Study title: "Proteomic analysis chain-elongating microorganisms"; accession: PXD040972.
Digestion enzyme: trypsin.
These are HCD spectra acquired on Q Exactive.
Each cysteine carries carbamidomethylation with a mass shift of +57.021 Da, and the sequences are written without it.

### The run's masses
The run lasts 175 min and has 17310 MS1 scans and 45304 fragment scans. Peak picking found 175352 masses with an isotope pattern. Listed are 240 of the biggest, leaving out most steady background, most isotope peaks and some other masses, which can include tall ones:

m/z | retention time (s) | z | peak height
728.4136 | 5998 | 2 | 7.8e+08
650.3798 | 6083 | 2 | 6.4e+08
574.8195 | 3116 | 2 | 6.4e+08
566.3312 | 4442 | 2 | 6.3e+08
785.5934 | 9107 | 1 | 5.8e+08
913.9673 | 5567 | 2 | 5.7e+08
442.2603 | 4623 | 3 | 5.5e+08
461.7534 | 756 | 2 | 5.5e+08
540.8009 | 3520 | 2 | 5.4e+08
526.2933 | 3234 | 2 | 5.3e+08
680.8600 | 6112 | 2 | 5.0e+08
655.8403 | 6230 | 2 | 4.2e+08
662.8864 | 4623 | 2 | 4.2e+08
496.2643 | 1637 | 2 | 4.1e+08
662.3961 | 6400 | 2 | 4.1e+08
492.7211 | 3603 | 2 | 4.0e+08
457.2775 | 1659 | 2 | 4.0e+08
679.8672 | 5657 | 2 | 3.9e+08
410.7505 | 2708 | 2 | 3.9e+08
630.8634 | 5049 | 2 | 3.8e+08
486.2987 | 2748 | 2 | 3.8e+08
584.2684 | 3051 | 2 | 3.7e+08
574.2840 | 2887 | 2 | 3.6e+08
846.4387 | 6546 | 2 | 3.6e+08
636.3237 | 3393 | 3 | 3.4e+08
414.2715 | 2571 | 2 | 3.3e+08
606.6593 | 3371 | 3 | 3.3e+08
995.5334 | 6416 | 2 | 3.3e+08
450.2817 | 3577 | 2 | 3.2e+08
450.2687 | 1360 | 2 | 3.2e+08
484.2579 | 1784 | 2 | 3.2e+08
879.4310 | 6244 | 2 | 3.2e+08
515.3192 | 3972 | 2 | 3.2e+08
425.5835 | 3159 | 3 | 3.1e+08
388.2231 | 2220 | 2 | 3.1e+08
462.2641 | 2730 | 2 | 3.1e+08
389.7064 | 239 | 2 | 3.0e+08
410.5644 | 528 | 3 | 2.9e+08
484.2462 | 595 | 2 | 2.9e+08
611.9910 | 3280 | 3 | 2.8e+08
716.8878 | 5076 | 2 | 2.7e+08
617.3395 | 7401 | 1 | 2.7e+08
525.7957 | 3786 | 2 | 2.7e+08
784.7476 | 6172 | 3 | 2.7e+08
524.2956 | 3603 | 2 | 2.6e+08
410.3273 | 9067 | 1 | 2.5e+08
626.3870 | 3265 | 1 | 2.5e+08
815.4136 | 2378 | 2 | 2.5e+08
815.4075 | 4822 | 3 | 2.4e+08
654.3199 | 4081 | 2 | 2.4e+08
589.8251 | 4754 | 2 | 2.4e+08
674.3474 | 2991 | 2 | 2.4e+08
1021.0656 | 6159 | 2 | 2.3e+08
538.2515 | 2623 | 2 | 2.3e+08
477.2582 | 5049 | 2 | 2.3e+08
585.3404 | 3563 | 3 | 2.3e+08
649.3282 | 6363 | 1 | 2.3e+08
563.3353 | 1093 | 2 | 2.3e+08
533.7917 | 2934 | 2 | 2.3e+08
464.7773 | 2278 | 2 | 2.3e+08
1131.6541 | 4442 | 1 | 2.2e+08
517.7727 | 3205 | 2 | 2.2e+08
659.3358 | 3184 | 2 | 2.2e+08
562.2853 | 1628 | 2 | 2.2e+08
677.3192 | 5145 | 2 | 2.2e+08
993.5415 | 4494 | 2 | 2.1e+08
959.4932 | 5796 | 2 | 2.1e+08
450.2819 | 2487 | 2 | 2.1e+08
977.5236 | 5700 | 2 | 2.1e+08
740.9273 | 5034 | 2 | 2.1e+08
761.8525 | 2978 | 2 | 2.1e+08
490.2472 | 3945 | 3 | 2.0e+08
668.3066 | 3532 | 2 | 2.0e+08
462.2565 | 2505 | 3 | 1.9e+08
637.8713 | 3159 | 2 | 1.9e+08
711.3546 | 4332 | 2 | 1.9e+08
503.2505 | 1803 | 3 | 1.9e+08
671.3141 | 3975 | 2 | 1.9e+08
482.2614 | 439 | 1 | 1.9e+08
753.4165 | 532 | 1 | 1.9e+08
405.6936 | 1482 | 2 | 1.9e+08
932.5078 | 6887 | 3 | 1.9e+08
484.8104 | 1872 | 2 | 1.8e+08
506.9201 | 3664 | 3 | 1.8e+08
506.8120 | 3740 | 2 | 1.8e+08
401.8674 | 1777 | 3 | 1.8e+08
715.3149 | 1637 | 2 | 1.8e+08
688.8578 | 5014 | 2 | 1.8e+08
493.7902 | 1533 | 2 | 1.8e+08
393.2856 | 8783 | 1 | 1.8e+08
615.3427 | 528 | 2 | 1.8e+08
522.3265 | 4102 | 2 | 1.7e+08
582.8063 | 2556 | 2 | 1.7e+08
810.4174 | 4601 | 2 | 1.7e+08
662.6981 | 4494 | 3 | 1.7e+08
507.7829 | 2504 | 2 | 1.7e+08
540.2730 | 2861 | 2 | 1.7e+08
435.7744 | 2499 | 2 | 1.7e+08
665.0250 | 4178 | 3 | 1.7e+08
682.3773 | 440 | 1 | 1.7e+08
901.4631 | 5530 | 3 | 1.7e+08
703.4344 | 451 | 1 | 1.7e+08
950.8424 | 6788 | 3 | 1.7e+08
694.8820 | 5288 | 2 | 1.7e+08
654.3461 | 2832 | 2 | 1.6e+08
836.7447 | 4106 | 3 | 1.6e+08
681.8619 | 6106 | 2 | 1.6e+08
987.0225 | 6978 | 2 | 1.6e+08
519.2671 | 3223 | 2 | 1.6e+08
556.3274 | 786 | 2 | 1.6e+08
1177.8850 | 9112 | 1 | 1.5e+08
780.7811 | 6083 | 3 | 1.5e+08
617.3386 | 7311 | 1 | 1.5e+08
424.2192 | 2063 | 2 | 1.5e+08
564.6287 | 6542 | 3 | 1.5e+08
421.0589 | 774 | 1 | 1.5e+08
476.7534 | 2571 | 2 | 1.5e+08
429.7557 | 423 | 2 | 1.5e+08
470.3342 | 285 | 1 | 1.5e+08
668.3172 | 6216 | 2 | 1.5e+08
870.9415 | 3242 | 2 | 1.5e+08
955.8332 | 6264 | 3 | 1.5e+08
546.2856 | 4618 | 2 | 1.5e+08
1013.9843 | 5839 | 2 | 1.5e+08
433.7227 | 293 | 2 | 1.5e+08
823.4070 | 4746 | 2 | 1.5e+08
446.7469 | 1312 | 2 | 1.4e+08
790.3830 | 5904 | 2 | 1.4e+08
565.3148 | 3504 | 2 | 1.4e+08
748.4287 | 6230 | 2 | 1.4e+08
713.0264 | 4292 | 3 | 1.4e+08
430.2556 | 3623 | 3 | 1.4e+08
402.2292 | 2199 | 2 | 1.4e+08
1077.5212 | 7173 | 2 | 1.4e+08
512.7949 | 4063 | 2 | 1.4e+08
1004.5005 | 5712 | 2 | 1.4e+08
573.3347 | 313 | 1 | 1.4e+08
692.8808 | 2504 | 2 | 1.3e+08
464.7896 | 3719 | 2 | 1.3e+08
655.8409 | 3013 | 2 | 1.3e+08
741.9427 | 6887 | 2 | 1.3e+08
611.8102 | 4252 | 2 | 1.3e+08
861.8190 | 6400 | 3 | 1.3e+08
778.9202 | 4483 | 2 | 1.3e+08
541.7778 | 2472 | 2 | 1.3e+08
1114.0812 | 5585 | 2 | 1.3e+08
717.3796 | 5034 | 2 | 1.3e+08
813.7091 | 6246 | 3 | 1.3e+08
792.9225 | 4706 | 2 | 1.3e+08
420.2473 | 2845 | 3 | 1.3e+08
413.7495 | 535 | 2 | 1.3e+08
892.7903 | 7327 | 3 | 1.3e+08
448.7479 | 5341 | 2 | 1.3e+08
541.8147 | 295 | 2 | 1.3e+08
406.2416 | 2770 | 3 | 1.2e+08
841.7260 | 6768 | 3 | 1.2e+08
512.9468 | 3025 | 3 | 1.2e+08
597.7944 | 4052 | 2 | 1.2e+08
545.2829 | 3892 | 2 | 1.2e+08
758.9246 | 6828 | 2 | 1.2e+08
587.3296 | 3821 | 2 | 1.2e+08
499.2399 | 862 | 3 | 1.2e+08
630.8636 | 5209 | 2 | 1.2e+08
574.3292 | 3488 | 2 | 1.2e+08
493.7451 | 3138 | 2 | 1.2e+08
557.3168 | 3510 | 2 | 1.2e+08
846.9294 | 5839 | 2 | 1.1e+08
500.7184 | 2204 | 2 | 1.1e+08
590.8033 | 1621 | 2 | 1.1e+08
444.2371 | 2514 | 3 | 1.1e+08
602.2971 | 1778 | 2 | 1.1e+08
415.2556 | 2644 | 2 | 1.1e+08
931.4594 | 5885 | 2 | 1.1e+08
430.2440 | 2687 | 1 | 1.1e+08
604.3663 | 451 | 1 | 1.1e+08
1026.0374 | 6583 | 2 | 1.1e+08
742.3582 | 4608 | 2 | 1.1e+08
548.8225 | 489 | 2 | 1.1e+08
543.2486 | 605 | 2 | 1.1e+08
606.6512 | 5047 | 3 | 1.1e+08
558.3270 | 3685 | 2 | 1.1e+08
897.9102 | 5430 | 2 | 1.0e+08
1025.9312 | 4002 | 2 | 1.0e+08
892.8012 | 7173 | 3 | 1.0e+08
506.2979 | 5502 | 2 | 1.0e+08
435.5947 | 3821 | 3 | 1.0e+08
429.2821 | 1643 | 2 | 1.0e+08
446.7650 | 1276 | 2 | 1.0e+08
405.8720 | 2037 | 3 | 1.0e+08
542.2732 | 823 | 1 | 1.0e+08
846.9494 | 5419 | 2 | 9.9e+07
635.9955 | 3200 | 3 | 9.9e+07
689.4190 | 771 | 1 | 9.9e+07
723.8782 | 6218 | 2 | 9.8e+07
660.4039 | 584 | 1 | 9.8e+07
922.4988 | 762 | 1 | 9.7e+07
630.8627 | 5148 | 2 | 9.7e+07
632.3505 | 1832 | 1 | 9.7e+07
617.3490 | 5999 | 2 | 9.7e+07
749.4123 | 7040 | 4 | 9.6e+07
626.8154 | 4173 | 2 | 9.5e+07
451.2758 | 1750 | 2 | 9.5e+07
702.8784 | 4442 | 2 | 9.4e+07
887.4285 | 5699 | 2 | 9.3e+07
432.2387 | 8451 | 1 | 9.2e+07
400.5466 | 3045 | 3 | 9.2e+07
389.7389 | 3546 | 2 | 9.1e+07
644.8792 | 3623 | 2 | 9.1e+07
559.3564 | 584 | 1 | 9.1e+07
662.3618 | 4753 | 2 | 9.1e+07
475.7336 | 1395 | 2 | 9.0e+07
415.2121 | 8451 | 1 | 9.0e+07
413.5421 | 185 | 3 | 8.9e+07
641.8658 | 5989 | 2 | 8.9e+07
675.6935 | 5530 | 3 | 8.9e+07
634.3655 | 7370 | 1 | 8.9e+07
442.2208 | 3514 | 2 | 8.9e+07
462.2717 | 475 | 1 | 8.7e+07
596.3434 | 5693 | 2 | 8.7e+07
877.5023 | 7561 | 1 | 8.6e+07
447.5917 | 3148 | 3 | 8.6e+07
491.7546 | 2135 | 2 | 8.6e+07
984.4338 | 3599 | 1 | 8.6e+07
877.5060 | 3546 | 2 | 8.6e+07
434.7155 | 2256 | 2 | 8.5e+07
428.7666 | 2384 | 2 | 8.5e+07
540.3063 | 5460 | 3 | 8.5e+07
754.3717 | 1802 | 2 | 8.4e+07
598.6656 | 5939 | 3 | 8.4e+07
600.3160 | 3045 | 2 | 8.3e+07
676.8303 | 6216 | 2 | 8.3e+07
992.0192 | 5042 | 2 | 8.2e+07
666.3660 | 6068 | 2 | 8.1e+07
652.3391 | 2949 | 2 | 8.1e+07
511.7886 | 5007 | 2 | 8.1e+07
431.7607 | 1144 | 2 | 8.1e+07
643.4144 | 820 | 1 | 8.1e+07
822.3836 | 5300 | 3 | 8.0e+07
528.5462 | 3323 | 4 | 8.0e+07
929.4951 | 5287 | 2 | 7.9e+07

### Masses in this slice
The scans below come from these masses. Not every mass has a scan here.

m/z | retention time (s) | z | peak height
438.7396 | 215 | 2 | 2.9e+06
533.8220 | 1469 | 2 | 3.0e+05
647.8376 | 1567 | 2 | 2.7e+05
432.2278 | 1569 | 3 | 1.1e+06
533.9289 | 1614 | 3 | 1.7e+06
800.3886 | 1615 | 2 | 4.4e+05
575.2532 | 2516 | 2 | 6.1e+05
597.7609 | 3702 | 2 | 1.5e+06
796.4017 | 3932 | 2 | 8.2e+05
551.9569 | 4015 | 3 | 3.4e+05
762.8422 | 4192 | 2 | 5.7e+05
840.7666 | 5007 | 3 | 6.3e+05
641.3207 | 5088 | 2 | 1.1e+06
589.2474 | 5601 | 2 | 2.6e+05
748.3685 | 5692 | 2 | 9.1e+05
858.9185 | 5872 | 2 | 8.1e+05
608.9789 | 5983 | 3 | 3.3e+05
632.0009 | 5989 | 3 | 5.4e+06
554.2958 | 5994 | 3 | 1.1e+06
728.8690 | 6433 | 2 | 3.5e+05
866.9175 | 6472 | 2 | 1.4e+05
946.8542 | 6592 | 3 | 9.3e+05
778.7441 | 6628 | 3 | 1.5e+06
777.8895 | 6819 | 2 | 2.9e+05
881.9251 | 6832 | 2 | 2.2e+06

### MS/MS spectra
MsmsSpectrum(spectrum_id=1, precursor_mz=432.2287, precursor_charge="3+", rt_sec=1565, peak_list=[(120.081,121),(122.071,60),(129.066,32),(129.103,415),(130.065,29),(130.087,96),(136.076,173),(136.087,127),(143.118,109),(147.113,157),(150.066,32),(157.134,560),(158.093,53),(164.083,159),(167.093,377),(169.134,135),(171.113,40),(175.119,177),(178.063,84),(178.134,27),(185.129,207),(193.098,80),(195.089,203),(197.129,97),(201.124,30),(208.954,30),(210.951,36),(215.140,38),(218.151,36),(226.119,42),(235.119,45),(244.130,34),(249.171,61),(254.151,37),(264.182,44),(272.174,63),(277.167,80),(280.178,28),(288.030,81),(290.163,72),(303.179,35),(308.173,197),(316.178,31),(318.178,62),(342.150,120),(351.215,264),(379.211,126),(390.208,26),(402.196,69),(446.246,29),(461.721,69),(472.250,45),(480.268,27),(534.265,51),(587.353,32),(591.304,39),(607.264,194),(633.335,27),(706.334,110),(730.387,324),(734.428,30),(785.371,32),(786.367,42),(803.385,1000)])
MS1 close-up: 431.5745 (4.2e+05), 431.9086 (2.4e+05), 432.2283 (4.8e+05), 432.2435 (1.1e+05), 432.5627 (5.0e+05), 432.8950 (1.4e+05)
Assignments: 157.13 -> a2 | 158.09 -> y1-NH3 | 175.12 -> y1 | 185.13 -> b2 | 254.15 -> int. PVG | 303.18 -> y3 | 308.17 -> int. LGH | 379.21 -> int. ALGH | 390.21 -> y4 | 402.20 -> y8++ | 461.72 -> y9-H2O++ | 591.30 -> y12++ | 607.26 -> y6 | 706.33 -> y7 | 785.37 -> y8-H2O | 786.37 -> y8-NH3 | 803.39 -> y8
Sequences that fit:
1. IALGHPVGCSGAR, probability 99%

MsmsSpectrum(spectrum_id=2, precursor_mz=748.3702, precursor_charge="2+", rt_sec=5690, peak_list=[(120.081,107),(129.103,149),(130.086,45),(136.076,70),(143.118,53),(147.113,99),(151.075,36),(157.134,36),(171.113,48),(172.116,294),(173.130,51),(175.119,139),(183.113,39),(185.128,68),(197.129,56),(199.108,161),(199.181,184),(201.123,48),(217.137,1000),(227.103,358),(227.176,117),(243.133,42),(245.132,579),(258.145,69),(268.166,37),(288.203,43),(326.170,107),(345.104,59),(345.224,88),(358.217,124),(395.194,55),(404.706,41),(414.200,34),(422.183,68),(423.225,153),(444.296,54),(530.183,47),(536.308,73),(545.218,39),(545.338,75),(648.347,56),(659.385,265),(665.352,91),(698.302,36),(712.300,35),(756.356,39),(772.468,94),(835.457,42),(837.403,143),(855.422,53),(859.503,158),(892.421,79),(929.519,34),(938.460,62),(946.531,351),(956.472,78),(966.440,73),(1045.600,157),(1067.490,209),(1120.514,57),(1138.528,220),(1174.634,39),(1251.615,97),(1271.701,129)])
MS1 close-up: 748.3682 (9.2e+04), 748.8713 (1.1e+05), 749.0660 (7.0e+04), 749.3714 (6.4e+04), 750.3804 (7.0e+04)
Assignments: 120.08 -> immonium F | 129.10 -> y1-H2O | 130.09 -> y1-NH3 | 147.11 -> y1 | 157.13 -> int. IA-CO | 185.13 -> int. IA | 199.18 -> int. LI-CO | 217.14 -> a2 | 227.18 -> int. LI | 243.13 -> int. EL | 245.13 -> b2 | 258.15 -> y2-H2O | 358.22 -> b3 | 423.23 -> y3 | 536.31 -> y4 | 665.35 -> y5 | 837.40 -> y7 | 966.44 -> y8 | 1067.49 -> y9 | 1120.51 -> y10-H2O | 1138.53 -> y10 | 1251.62 -> y11
Sequences that fit:
1. MLIATEGDELFEK, probability 99%

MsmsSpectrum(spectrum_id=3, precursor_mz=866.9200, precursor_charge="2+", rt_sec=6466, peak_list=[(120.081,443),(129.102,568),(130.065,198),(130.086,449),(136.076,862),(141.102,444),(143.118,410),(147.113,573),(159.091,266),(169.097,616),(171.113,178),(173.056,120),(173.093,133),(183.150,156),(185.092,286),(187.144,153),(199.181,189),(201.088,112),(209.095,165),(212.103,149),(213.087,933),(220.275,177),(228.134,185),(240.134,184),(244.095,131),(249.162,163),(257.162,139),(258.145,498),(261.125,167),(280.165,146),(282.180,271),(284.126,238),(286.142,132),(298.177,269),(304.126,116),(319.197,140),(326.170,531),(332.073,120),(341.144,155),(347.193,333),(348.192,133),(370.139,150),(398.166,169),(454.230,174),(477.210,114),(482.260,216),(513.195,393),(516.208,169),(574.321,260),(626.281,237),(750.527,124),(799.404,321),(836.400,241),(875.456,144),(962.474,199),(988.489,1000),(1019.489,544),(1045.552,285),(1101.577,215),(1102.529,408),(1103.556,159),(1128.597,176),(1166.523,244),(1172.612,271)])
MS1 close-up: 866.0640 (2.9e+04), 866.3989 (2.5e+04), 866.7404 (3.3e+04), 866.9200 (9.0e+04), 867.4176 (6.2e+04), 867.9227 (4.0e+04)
Assignments: 129.10 -> y1-H2O | 130.09 -> y1-NH3 | 136.08 -> immonium Y | 143.12 -> a2 | 147.11 -> y1 | 171.11 -> b2 | 258.15 -> a3 | 282.18 -> int. PAI | 284.13 -> int. DPA | 286.14 -> b3 | 319.20 -> y3 | 326.17 -> int. LDP | 454.23 -> b5 | 482.26 -> y4 | 799.40 -> y7 | 962.47 -> y8 | 1019.49 -> y9 | 1102.53 -> y10-CH4SO | 1166.52 -> y10
Sequences that fit:
1. GLDPAIM(+15.99)GYGPYYATK, probability 99%

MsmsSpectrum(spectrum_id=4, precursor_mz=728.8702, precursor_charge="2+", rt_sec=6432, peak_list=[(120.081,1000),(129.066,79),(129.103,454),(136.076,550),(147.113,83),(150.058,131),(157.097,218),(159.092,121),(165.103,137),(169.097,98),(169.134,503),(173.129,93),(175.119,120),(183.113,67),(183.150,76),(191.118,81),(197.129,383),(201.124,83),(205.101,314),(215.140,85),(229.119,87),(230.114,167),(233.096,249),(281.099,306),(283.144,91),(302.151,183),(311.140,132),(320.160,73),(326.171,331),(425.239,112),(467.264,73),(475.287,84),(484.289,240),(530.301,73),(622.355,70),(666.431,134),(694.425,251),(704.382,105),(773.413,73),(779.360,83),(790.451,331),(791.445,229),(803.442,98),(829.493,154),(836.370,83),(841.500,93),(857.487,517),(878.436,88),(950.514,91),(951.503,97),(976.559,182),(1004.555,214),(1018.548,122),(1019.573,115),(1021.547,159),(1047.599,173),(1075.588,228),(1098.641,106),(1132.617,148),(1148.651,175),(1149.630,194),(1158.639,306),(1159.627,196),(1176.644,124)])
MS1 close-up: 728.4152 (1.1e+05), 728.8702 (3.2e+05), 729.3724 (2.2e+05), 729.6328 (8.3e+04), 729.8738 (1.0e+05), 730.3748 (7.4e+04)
Assignments: 120.08 -> immonium F | 136.08 -> immonium Y | 150.06 -> y1 | 281.10 -> y2 | 302.15 -> int. FAT-H2O | 320.16 -> int. FAT | 326.17 -> int. DPI | 467.26 -> b4-NH3 | 484.29 -> b4 | 666.43 -> a6 | 694.43 -> b6 | 829.49 -> a7 | 857.49 -> b7 | 976.56 -> a8 | 1004.56 -> b8 | 1047.60 -> a9 | 1075.59 -> b9 | 1148.65 -> a10 | 1158.64 -> b10-H2O | 1176.64 -> b10
Sequences that fit:
1. IVRDPIYFATMM, probability 99%

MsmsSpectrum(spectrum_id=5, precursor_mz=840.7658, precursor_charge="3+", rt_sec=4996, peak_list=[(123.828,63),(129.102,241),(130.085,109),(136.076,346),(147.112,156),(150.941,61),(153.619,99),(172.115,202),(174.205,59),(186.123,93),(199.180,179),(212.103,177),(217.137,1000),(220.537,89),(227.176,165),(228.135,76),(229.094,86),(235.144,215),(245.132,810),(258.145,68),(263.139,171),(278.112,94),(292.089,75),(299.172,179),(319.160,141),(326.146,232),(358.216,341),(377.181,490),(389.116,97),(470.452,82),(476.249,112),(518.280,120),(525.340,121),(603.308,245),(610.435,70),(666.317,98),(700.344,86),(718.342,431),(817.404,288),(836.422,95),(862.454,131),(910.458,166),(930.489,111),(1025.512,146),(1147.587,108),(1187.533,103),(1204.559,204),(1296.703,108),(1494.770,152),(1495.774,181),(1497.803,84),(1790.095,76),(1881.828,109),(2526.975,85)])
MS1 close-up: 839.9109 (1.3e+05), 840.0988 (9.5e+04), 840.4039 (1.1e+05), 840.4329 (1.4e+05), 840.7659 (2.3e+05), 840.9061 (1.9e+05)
Assignments: 129.10 -> y1-H2O | 130.09 -> y1-NH3 | 136.08 -> immonium Y | 147.11 -> y1 | 217.14 -> a2 | 245.13 -> b2 | 258.15 -> y2-H2O | 326.15 -> int. NNP | 358.22 -> b3 | 518.28 -> y4 | 862.45 -> y7 | 910.46 -> y16++ | 1025.51 -> y8 | 1494.77 -> y13 | 1495.77 -> y13 isotope
Sequences that fit:
1. MIIINNPNNPTGTIYSKEELEK isolated at M+2, probability 65%
2. MIIIN(+0.98)NPNNPTGTIYSKEELEK isolated at M+1, probability 10%
3. MIIINN(+0.98)PNNPTGTIYSKEELEK isolated at M+1, probability 10%
Either deamidation, or the instrument picked a heavier isotope.

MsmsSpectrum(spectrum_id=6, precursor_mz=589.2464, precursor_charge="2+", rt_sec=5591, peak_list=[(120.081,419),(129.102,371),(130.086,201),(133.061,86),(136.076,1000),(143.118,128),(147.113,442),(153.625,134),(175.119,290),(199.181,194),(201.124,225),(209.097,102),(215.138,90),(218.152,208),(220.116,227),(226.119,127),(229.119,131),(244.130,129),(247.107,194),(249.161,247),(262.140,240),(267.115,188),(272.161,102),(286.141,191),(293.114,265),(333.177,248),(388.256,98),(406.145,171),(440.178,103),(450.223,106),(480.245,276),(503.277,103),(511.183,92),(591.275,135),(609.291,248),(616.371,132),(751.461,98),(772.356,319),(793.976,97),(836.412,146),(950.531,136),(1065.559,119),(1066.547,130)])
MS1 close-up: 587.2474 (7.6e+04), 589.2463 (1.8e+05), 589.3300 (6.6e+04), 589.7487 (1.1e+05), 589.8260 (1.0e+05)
Assignments: 120.08 -> immonium F | 129.10 -> y1-H2O | 130.09 -> y1-NH3 | 136.08 -> immonium Y | 147.11 -> y1 | 244.13 -> y2-H2O | 247.11 -> a2 | 262.14 -> y2 | 293.11 -> int. YE | 333.18 -> y3 | 406.15 -> b3 | 480.25 -> y4 | 591.28 -> y5-H2O | 609.29 -> y5 | 772.36 -> y6
Sequences that fit:
1. (-17.03)-QYMYEFADK, probability 99%

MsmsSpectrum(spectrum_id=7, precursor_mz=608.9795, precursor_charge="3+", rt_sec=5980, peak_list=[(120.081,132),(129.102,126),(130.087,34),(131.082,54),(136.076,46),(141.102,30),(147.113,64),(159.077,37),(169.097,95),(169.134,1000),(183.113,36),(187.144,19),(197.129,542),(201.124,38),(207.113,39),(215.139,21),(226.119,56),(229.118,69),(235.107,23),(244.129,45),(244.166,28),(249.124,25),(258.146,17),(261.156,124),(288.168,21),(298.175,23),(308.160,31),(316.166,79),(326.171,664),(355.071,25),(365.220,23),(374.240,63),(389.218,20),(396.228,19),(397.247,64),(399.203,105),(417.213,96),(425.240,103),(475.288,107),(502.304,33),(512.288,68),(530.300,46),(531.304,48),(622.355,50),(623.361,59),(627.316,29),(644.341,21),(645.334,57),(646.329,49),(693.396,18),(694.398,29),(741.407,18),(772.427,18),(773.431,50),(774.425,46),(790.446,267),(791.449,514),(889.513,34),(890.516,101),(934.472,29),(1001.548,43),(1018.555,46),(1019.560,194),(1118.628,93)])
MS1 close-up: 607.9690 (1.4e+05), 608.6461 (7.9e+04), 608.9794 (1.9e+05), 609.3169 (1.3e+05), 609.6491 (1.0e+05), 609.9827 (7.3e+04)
Assignments: 120.08 -> immonium F | 129.10 -> y1-H2O | 130.09 -> y1-NH3 | 131.08 -> y2++ | 147.11 -> y1 | 244.13 -> y2-NH3 | 261.16 -> y2 | 374.24 -> y3 | 475.29 -> y4
Sequences that fit:
1. DESKCFNVRLTTLNK, probability 40%
2. SASFIN(+0.98)GVLGNMIKDEK isolated at M+1, probability 25%

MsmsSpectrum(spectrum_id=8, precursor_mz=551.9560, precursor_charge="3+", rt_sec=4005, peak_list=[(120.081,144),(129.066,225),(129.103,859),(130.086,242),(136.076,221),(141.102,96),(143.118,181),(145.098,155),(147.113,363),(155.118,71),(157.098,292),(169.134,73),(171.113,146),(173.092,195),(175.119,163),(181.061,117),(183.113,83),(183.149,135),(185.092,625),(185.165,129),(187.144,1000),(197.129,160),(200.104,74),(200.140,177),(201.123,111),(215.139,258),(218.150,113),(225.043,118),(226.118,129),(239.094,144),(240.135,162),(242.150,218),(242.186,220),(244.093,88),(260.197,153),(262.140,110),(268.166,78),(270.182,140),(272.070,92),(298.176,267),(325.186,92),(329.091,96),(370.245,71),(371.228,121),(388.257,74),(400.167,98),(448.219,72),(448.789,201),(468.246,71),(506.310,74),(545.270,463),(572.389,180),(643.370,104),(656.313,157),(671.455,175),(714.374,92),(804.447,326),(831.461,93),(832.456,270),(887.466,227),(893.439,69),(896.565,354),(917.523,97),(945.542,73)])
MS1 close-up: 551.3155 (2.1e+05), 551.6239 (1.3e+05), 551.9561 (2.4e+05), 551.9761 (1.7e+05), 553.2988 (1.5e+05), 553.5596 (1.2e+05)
Assignments: nothing assigned
Sequences that fit: unidentified

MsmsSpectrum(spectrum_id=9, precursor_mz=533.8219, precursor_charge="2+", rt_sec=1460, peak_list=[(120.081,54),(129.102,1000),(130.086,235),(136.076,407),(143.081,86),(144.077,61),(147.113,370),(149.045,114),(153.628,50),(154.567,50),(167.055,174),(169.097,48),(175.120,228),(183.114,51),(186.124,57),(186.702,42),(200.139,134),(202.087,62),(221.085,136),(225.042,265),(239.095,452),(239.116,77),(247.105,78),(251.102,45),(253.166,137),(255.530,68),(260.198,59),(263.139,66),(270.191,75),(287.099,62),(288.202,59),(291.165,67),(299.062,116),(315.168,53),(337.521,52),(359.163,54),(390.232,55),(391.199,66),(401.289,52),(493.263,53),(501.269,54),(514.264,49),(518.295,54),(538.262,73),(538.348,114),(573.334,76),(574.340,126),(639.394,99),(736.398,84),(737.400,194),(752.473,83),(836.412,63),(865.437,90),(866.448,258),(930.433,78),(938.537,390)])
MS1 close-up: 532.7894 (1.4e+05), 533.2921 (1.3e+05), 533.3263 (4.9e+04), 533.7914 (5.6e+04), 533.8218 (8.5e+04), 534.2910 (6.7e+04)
Assignments: 169.10 -> b2-NH3 | 175.12 -> y1 | 186.12 -> b2 | 270.19 -> y2-H2O | 288.20 -> y2 | 315.17 -> b3 | 401.29 -> y3 | 538.35 -> y4 | 639.39 -> y5 | 752.47 -> y6 | 938.54 -> y8
Sequences that fit:
1. KGELTHILR, probability 99%

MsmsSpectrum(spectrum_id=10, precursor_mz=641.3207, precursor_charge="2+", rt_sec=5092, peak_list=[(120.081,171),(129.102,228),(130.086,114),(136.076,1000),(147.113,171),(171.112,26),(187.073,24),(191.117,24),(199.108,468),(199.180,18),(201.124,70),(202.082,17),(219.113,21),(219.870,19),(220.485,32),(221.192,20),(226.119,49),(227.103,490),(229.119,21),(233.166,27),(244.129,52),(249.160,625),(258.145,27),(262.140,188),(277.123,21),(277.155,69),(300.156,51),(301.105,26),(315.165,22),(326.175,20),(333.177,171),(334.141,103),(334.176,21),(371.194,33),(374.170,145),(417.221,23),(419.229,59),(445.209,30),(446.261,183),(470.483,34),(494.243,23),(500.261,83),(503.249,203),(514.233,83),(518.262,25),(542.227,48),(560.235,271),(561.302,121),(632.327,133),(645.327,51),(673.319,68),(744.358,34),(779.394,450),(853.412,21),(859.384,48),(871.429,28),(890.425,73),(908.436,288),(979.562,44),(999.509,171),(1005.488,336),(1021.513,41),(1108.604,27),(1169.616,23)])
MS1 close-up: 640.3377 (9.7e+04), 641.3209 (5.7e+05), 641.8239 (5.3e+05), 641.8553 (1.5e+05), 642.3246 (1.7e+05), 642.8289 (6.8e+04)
Assignments: 120.08 -> immonium F | 129.10 -> y1-H2O | 130.09 -> y1-NH3 | 136.08 -> immonium Y | 147.11 -> y1 | 187.07 -> int. AD | 191.12 -> int. FA-CO | 199.11 -> int. PE-CO | 201.12 -> int. DI-CO | 219.11 -> int. FA | 227.10 -> int. PE | 229.12 -> int. DI | 244.13 -> y2-H2O | 249.16 -> a2 | 262.14 -> y2 | 277.16 -> b2 | 300.16 -> int. ADI | 315.17 -> y3-H2O | 333.18 -> y3 | 334.14 -> int. FAD | 371.19 -> int. ADIA | 374.17 -> int. PEF | 445.21 -> int. PEFA | 446.26 -> y4 | 494.24 -> y9-H2O++ | 503.25 -> b4 | 560.24 -> int. PEFAD | 632.33 -> y6 | 673.32 -> int. PEFADI | 779.39 -> y7 | 890.43 -> y8-H2O | 908.44 -> y8 | 1005.49 -> y9
Sequences that fit:
1. LYPEFADIADK, probability 99%

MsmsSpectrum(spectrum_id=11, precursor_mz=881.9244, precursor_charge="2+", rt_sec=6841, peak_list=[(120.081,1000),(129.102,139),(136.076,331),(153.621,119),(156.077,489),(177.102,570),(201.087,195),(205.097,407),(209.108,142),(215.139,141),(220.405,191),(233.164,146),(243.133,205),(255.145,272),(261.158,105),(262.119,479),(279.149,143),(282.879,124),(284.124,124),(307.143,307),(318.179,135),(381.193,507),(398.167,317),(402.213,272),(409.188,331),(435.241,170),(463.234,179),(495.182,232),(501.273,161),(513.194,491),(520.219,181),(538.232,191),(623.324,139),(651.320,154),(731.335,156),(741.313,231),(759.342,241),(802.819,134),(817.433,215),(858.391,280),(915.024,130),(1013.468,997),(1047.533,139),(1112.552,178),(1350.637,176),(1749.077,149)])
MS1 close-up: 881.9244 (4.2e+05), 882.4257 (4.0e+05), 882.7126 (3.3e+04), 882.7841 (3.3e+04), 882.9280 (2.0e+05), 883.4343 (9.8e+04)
Assignments: 120.08 -> immonium F | 156.08 -> y1 | 177.10 -> a2 | 205.10 -> b2 | 215.14 -> int. IE-CO | 233.16 -> int. FI-CO | 243.13 -> int. IE | 255.15 -> y2 | 261.16 -> int. FI | 262.12 -> b3 | 284.12 -> int. PGE | 318.18 -> int. GFI | 381.19 -> a4 | 398.17 -> int. PGEN | 402.21 -> y3 | 409.19 -> b4 | 513.19 -> int. PGEND | 651.32 -> b6 | 1013.47 -> y9
Sequences that fit:
1. GFGFIEVPGENDVFVH, probability 90%
2. GFGFEIVPGENDVFVH, probability 5%
The order of two neighbouring residues is in doubt.

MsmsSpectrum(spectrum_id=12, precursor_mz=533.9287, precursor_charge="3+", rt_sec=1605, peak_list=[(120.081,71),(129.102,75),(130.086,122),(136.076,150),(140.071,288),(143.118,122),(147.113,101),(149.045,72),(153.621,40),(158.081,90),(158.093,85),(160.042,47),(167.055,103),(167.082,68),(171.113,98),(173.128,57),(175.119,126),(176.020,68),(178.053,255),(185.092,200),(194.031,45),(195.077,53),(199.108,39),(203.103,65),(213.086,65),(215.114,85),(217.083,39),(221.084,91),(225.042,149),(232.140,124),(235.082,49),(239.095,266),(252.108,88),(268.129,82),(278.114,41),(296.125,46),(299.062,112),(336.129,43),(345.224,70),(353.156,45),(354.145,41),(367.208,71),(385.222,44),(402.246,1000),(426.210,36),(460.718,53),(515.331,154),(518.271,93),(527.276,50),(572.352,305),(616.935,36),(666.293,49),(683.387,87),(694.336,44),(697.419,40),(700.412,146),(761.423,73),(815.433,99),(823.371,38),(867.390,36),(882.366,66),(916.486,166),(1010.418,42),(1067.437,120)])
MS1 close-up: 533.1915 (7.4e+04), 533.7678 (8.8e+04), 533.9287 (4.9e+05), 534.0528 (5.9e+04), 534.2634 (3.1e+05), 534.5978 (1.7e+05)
Assignments: 143.12 -> int. GL-CO | 158.09 -> y1-NH3 | 171.11 -> int. GL | 175.12 -> y1 | 203.10 -> a2 | 213.09 -> b2-H2O | 215.11 -> y2-NH3 | 217.08 -> int. TD | 232.14 -> y2 | 252.11 -> int. NH | 345.22 -> y3 | 353.16 -> int. TNH | 385.22 -> y4-NH3 | 402.25 -> y4 | 515.33 -> y5 | 518.27 -> y10-H2O++ | 527.28 -> y10++ | 572.35 -> y6 | 683.39 -> y7-NH3 | 700.41 -> y7 | 815.43 -> y8 | 882.37 -> b8-H2O | 916.49 -> y9 | 1010.42 -> b9-H2O | 1067.44 -> b10-H2O
Sequences that fit:
1. ETTTNHTDQGLGLGR, probability 99%

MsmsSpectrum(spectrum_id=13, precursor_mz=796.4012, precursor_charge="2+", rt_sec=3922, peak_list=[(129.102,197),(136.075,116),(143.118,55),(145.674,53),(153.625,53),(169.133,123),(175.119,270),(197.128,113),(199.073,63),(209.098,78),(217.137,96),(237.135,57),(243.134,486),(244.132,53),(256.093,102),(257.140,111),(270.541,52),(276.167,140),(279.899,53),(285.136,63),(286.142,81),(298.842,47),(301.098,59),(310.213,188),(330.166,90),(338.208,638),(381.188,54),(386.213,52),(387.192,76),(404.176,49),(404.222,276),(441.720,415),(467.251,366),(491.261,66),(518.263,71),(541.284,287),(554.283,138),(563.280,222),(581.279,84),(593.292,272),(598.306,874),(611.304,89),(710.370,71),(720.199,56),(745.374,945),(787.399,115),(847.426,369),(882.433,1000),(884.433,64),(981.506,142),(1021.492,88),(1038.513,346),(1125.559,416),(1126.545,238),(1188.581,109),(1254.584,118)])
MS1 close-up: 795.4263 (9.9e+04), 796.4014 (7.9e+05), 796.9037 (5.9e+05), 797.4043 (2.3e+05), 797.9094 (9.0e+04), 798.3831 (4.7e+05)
Assignments: 175.12 -> y1 | 197.13 -> a2 | 237.14 -> int. VH | 243.13 -> int. LE | 257.14 -> int. HF-CO | 276.17 -> y2 | 285.14 -> int. HF | 310.21 -> a3 | 330.17 -> int. LES | 338.21 -> b3 | 381.19 -> int. SGVH | 386.21 -> y3-H2O | 404.22 -> y3 | 441.72 -> y7++ | 467.25 -> b4 | 491.26 -> y8++ | 541.28 -> y4 | 554.28 -> b5 | 563.28 -> y10++ | 581.28 -> y5-NH3 | 593.29 -> b6-H2O | 598.31 -> y5 | 611.30 -> b6 | 710.37 -> b7 | 745.37 -> y6 | 787.40 -> precursor-H2O++ | 847.43 -> b8 | 882.43 -> y7 | 981.51 -> y8 | 1021.49 -> y9-NH3 | 1038.51 -> y9 | 1125.56 -> y10 | 1188.58 -> b11 | 1254.58 -> y11
Sequences that fit:
1. (-17.03)-QLLESGVHFGHQTR, probability 99%

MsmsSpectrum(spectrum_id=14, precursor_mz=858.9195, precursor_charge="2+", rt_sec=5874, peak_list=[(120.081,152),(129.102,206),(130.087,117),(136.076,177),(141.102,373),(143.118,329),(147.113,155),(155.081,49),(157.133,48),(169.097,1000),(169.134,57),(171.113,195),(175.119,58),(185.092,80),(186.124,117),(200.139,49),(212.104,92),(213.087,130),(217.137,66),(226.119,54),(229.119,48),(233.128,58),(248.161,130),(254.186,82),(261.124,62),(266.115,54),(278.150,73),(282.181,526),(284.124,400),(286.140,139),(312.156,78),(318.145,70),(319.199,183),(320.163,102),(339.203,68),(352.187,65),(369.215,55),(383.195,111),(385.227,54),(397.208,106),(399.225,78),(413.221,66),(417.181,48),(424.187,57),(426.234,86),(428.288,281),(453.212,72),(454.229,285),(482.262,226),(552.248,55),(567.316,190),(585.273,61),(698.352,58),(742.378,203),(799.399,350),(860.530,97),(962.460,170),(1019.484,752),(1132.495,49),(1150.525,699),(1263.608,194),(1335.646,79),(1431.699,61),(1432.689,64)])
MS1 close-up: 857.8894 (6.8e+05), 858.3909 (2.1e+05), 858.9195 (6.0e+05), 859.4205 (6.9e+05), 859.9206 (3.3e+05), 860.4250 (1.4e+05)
Compared with scan 3, this peptide measures about 16.00 Da lighter. Shared peaks include scan 3's b3, b5, y1, y3, y4, y7, y8 and y9. Moved by the same mass: that scan's y10 to 1150.53.
Assignments: 129.10 -> y1-H2O | 130.09 -> y1-NH3 | 136.08 -> immonium Y | 141.10 -> int. PA-CO | 143.12 -> a2 | 147.11 -> y1 | 155.08 -> int. GP | 169.10 -> int. PA | 171.11 -> b2 | 185.09 -> int. DP-CO | 213.09 -> int. DP | 229.12 -> int. LD | 233.13 -> int. PY-CO | 248.16 -> y2 | 261.12 -> int. PY | 282.18 -> int. PAI | 284.12 -> int. DPA | 286.14 -> b3 | 318.15 -> int. YGP | 319.20 -> y3 | 383.20 -> b4 | 397.21 -> int. LDPA | 413.22 -> int. PAIM | 424.19 -> int. PYY | 426.23 -> a5 | 454.23 -> b5 | 482.26 -> y4 | 567.32 -> b6 | 698.35 -> b7 | 742.38 -> y6 | 799.40 -> y7 | 962.46 -> y8 | 1019.48 -> y9 | 1150.53 -> y10 | 1263.61 -> y11 | 1431.70 -> y13
Sequences that fit:
1. GLDPAIMGYGPYYATK, probability 99%

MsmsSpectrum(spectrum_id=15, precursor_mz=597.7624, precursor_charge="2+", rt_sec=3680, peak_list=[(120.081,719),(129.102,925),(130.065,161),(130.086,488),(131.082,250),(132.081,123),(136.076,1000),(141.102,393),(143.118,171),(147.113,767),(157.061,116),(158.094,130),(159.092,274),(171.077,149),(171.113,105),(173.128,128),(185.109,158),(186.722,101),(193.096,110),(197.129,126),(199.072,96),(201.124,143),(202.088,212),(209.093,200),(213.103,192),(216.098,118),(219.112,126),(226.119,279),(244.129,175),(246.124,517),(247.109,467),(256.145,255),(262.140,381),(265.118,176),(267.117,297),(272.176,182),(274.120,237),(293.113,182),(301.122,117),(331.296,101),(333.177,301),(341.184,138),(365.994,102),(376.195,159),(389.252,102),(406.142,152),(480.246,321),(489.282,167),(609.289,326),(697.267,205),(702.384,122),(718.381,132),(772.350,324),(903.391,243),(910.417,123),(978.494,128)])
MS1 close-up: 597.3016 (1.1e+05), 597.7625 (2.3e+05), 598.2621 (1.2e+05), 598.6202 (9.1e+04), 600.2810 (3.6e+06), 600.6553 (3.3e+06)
Compared with scan 6, this peptide measures about 17.03 Da heavier. Recurring here: that scan's y1, y2, y3, y4, y5 and y6.
Assignments: 120.08 -> immonium F | 129.10 -> y1-H2O | 130.09 -> y1-NH3 | 136.08 -> immonium Y | 147.11 -> y1 | 219.11 -> int. FA | 244.13 -> y2-H2O | 262.14 -> y2 | 265.12 -> int. YE-CO | 274.12 -> b2-H2O | 293.11 -> int. YE | 333.18 -> y3 | 406.14 -> b3-NH3 | 480.25 -> y4 | 609.29 -> y5 | 697.27 -> b5-H2O | 772.35 -> y6 | 903.39 -> y7
Sequences that fit:
1. QYMYEFADK, probability 99%

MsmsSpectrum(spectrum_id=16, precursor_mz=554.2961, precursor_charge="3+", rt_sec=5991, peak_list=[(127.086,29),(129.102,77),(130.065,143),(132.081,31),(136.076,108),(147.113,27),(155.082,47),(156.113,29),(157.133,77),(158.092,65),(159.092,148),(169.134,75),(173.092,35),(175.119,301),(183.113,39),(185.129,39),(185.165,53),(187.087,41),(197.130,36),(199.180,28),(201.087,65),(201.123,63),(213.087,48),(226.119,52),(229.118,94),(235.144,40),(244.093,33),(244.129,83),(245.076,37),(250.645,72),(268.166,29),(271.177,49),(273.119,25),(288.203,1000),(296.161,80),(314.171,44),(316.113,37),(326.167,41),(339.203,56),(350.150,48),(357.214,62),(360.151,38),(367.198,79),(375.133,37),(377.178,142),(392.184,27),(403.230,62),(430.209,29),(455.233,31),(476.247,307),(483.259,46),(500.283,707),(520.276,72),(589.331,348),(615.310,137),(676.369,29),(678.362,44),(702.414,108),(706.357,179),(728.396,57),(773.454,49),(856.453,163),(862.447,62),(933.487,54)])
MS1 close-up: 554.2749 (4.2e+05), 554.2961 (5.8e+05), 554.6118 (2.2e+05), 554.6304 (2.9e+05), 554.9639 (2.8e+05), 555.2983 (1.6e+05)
Assignments: 136.08 -> immonium Y | 157.13 -> int. AL-CO | 158.09 -> y1-NH3 | 159.09 -> immonium W | 175.12 -> y1 | 185.13 -> int. AL | 201.12 -> int. DI-CO | 213.09 -> int. DP | 226.12 -> b2-H2O | 229.12 -> int. DI | 244.13 -> b2 | 250.65 -> y4++ | 271.18 -> y2-NH3 | 288.20 -> y2 | 339.20 -> b3-H2O | 350.15 -> int. YW | 357.21 -> b3 | 392.18 -> int. DIY | 403.23 -> y3 | 483.26 -> y4-NH3 | 500.28 -> y4 | 520.28 -> b4 | 615.31 -> y5 | 678.36 -> a5 | 706.36 -> b5 | 728.40 -> y6 | 856.45 -> y8 | 862.45 -> b7 | 933.49 -> b8
Sequences that fit:
1. KDIYWVGALDPDLR, probability 99%
Likely co-fragmented peptide: EALAMGADEAILVSDR, charge 3, m/z 554.28; its peaks: 201.09 -> b2 | 314.17 -> b3 | 377.18 -> y3 | 476.25 -> y4 | 589.33 -> y5 | 702.41 -> y6 | 773.45 -> y7

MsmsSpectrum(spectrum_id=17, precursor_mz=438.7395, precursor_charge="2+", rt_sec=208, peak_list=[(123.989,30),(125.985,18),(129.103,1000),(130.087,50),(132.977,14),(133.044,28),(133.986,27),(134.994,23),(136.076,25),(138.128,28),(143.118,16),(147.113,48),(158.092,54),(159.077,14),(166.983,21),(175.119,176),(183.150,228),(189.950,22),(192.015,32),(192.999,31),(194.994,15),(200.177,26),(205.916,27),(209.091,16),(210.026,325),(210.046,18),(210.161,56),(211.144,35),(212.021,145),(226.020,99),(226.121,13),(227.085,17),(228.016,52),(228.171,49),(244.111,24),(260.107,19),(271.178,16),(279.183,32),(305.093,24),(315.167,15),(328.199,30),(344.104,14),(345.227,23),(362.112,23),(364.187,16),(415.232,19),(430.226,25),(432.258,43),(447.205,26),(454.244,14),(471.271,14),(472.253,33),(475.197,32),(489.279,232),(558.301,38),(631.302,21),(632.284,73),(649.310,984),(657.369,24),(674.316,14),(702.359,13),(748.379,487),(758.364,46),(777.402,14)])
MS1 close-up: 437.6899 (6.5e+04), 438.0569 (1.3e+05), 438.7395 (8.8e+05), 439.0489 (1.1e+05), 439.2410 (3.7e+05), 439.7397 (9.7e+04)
Assignments: 133.04 -> immonium C(cam) | 158.09 -> y1-NH3 | 175.12 -> y1 | 200.18 -> a2 | 210.16 -> b2-H2O | 211.14 -> b2-NH3 | 228.17 -> b2 | 260.11 -> int. VC | 271.18 -> y2-NH3 | 305.09 -> int. CGS | 315.17 -> int. GSGL | 328.20 -> y3-NH3 | 345.23 -> y3 | 362.11 -> int. CGSG | 415.23 -> y4-NH3 | 430.23 -> precursor-NH3++ | 432.26 -> y4 | 471.27 -> y5-H2O | 472.25 -> y5-NH3 | 489.28 -> y5 | 631.30 -> y6-H2O | 632.28 -> y6-NH3 | 649.31 -> y6 | 702.36 -> b7 | 748.38 -> y7
Sequences that fit:
1. KVCGSGLR, probability 99%

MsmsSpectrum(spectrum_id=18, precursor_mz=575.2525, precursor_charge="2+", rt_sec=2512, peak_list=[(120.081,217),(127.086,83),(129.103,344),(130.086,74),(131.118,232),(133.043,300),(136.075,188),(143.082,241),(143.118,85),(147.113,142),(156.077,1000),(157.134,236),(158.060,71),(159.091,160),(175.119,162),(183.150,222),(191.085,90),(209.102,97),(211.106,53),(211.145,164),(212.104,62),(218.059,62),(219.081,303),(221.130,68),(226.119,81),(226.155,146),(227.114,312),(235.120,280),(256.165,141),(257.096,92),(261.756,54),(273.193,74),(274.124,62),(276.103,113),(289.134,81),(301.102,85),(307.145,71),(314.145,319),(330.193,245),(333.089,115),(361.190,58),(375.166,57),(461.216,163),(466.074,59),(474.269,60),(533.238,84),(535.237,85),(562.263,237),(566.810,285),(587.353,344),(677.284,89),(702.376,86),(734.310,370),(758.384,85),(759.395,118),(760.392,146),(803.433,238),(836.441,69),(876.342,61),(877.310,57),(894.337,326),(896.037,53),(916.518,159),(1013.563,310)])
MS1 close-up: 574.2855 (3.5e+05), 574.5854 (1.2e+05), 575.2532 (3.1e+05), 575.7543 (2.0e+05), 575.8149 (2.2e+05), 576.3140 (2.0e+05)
Assignments: 120.08 -> immonium F | 133.04 -> immonium C(cam) | 143.08 -> b2 | 156.08 -> y1 | 209.10 -> y2-H2O | 227.11 -> y2 | 256.17 -> b3 | 314.15 -> y3 | 333.09 -> int. CGD | 461.22 -> y4 | 562.26 -> y5 | 677.28 -> y6 | 734.31 -> y7 | 894.34 -> y8
Sequences that fit:
1. AALCGDTFSAH, probability 99%

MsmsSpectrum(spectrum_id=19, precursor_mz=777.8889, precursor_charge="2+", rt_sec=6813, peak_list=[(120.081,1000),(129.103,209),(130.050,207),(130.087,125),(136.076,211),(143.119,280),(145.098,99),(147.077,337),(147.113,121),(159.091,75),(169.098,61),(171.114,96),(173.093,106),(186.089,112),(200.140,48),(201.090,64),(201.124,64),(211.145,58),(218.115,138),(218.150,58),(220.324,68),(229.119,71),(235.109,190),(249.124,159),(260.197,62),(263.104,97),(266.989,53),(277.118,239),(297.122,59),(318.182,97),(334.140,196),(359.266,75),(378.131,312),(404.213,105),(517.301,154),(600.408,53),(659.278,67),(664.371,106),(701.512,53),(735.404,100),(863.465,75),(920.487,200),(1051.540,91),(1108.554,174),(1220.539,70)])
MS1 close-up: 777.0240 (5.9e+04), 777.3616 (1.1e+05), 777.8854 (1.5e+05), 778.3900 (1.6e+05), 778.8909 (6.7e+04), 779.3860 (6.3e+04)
Assignments: 120.08 -> immonium F | 129.10 -> y1-H2O | 130.09 -> y1-NH3 | 143.12 -> a2 | 147.11 -> y1 | 171.11 -> b2 | 186.09 -> int. GQ | 200.14 -> y2-H2O | 201.12 -> y2-NH3 | 218.15 -> y2 | 229.12 -> int. LD | 249.12 -> int. FE-CO | 277.12 -> int. FE | 318.18 -> b3 | 334.14 -> int. FEG | 404.21 -> y4 | 517.30 -> y5 | 664.37 -> y6 | 735.40 -> y7 | 863.47 -> y8 | 920.49 -> y9 | 1051.54 -> y10 | 1108.55 -> y11
Sequences that fit:
1. GIFEGMGQAFLDAAK, probability 90%

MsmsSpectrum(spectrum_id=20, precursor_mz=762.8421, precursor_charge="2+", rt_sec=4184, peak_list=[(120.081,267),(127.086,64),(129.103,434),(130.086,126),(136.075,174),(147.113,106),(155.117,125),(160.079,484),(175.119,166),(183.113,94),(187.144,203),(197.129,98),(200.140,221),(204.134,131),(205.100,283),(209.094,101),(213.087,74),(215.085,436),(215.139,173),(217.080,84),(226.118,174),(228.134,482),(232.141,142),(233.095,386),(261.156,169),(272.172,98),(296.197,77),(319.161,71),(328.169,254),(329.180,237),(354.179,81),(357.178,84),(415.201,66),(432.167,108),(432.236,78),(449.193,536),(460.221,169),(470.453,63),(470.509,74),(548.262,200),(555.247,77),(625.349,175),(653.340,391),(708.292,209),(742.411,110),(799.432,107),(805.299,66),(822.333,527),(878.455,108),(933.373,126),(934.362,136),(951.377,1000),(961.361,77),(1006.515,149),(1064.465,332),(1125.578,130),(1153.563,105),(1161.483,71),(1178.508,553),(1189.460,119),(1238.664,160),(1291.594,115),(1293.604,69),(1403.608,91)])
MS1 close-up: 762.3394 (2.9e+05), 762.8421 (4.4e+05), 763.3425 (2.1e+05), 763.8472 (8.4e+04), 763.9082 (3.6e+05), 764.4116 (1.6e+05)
Assignments: 175.12 -> y1 | 187.14 -> int. TI-CO | 197.13 -> int. TI-H2O | 200.14 -> int. IN-CO | 205.10 -> a2 | 215.09 -> b2-H2O | 215.14 -> int. TI | 228.13 -> int. IN | 232.14 -> y2 | 233.10 -> b2 | 328.17 -> b3-H2O | 329.18 -> int. TIN | 357.18 -> int. NIE | 432.17 -> y4-NH3 | 449.19 -> y4 | 460.22 -> b4 | 548.26 -> y5 | 708.29 -> y6 | 822.33 -> y7 | 933.37 -> y8-H2O | 951.38 -> y8 | 1064.47 -> y9 | 1161.48 -> y10-NH3 | 1178.51 -> y10 | 1291.59 -> y11
Sequences that fit:
1. MTINIENCVGCGR isolated at M+1, probability 99%

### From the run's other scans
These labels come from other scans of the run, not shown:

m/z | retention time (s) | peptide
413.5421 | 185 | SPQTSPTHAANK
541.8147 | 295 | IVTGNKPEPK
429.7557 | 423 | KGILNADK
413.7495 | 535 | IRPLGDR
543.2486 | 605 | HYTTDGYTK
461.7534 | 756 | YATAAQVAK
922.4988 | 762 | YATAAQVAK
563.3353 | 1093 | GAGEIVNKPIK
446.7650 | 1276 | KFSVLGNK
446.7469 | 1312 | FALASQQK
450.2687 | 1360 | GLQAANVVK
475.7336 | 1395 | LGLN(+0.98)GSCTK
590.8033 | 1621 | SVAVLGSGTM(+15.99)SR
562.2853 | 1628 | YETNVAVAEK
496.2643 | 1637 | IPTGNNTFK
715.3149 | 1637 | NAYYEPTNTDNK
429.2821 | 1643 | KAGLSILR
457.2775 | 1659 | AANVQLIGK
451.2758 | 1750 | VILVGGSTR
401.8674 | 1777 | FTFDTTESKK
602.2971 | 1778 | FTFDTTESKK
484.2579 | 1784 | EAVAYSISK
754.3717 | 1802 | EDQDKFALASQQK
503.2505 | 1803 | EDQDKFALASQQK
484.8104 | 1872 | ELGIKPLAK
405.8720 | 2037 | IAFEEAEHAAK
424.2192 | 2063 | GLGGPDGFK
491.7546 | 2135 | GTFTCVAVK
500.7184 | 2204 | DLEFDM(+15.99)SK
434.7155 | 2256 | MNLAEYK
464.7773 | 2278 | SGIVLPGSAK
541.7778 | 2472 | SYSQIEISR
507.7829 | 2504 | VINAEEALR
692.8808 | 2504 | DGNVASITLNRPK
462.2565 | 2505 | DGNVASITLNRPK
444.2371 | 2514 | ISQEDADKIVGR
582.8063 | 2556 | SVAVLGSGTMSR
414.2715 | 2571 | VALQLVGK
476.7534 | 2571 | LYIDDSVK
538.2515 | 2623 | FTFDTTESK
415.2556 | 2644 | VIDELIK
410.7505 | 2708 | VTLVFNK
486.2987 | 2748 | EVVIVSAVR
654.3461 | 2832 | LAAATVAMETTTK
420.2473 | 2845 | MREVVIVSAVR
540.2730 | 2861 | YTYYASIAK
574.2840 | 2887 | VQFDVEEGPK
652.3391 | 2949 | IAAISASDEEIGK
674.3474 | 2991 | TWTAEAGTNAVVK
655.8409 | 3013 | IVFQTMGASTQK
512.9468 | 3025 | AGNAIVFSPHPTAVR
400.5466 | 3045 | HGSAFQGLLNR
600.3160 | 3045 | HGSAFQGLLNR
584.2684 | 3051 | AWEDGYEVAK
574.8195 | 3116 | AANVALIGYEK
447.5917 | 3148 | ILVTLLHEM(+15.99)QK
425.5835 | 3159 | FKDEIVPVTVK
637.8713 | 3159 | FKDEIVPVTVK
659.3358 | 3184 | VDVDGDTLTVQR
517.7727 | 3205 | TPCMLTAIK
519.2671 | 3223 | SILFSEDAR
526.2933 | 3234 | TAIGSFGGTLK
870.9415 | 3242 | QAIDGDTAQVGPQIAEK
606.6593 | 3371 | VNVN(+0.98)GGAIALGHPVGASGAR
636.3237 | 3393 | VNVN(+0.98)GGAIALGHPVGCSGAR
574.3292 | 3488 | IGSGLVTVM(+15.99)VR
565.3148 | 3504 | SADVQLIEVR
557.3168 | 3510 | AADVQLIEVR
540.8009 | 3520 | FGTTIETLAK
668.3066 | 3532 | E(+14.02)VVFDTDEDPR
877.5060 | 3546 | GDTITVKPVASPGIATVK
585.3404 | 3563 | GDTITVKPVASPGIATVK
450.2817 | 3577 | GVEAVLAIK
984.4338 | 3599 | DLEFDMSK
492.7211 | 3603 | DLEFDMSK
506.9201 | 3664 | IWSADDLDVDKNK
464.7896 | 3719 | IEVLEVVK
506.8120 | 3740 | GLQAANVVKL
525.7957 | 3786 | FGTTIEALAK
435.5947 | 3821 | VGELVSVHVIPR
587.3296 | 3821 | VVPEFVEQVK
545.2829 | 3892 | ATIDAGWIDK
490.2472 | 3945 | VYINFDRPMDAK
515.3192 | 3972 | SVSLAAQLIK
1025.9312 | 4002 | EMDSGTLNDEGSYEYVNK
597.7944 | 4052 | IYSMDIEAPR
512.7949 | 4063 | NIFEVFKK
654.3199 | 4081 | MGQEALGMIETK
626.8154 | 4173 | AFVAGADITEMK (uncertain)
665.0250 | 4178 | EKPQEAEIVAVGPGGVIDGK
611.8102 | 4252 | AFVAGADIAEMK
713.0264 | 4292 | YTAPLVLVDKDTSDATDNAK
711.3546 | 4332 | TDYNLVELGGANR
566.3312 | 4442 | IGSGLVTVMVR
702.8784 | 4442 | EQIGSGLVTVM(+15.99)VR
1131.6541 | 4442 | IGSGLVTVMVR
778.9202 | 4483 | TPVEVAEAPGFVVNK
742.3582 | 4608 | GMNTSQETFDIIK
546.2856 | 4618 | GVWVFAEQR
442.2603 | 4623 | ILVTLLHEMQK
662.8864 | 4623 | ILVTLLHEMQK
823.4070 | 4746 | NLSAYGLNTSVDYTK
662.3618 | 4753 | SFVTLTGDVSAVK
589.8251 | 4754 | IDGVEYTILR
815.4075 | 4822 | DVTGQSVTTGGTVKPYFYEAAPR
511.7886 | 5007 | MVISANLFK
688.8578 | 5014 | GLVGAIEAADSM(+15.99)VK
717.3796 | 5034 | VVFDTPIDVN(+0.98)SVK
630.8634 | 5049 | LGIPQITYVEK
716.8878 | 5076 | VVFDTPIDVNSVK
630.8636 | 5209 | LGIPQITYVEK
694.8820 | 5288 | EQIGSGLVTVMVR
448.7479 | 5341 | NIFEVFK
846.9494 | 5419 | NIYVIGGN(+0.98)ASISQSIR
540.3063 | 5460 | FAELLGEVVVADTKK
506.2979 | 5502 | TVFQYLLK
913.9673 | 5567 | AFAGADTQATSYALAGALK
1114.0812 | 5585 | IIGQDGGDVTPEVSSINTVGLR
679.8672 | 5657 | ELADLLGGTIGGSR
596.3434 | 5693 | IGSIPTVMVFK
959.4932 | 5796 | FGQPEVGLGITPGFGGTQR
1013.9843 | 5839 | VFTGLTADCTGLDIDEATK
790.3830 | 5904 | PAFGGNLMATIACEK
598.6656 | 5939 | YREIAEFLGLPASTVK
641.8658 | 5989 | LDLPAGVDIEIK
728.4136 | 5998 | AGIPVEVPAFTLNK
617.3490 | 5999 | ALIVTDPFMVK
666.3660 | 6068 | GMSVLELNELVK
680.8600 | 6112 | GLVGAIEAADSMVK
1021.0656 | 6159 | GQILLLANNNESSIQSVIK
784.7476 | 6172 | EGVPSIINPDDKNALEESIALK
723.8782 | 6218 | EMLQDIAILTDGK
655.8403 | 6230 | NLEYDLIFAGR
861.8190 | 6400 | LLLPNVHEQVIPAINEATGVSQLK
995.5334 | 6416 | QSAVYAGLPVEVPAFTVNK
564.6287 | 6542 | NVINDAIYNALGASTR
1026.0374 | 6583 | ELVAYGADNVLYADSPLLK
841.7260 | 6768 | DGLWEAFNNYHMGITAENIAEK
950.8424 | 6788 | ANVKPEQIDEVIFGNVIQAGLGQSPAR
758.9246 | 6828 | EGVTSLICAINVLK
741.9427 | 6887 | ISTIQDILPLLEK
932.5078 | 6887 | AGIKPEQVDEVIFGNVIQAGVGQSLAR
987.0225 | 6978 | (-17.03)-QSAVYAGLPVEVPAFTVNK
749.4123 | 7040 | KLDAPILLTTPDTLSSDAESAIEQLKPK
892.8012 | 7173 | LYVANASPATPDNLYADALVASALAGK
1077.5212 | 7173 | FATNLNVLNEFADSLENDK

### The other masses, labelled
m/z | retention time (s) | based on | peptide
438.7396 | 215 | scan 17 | KVCGSGLR
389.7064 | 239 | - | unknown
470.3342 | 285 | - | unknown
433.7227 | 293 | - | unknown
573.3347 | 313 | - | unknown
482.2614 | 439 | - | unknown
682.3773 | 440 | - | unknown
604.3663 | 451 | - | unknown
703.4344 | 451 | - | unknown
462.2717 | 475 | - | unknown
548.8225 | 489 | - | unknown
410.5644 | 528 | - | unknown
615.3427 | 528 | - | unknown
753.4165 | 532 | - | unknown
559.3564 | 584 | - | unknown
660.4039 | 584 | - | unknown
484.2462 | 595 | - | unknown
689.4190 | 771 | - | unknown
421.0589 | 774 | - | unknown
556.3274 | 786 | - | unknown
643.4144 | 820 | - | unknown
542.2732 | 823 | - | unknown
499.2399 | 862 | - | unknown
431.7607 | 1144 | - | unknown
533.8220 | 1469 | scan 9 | KGELTHILR
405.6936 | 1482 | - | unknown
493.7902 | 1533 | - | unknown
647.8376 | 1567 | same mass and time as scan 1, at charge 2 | IALGHPVGCSGAR
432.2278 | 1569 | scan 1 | IALGHPVGCSGAR
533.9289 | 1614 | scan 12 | ETTTNHTDQGLGLGR
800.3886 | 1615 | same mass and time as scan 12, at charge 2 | ETTTNHTDQGLGLGR
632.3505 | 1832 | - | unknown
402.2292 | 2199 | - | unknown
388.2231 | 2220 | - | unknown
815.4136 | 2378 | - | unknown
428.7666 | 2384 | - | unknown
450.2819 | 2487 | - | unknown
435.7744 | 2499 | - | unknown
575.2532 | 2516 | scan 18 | AALCGDTFSAH
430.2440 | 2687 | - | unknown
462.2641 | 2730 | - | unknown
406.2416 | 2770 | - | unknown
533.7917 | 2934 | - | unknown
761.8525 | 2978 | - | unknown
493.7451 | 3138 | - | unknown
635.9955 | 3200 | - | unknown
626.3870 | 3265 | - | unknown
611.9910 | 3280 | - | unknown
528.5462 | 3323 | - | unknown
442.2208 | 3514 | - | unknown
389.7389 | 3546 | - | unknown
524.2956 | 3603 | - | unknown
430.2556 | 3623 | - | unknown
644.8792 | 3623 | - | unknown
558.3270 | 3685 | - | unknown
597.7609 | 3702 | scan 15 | QYMYEFADK
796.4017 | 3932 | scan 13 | (-17.03)-QLLESGVHFGHQTR
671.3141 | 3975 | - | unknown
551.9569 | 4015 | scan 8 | unknown
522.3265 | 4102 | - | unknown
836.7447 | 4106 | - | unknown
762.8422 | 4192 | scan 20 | MTINIENCVGCGR isolated at M+1
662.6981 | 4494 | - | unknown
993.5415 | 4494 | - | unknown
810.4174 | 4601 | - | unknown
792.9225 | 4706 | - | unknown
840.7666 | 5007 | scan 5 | MIIINNPNNPTGTIYSKEELEK isolated at M+2 (uncertain)
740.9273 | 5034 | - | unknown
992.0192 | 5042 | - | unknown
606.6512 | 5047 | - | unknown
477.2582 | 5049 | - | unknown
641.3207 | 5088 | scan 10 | LYPEFADIADK
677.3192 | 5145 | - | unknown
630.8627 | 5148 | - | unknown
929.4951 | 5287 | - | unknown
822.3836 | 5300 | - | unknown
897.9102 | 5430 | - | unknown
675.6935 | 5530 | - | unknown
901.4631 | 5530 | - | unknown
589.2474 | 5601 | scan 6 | (-17.03)-QYMYEFADK
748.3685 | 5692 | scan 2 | MLIATEGDELFEK
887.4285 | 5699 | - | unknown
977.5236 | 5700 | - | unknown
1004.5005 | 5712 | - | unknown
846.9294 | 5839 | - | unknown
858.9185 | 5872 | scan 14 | GLDPAIMGYGPYYATK
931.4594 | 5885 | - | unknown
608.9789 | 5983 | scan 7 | DESKCFNVRLTTLNK (only a guess)
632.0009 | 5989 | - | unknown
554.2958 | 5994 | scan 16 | KDIYWVGALDPDLR
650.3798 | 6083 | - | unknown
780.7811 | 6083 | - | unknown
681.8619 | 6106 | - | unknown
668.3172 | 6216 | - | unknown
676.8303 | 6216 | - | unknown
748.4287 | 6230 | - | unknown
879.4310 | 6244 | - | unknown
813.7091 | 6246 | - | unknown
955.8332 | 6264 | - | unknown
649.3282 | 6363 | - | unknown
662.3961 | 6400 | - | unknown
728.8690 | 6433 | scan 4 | IVRDPIYFATMM
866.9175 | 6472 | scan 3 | GLDPAIM(+15.99)GYGPYYATK
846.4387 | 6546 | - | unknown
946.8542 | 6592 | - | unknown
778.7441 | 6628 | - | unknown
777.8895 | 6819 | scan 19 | GIFEGMGQAFLDAAK
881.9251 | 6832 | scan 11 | GFGFIEVPGENDVFVH
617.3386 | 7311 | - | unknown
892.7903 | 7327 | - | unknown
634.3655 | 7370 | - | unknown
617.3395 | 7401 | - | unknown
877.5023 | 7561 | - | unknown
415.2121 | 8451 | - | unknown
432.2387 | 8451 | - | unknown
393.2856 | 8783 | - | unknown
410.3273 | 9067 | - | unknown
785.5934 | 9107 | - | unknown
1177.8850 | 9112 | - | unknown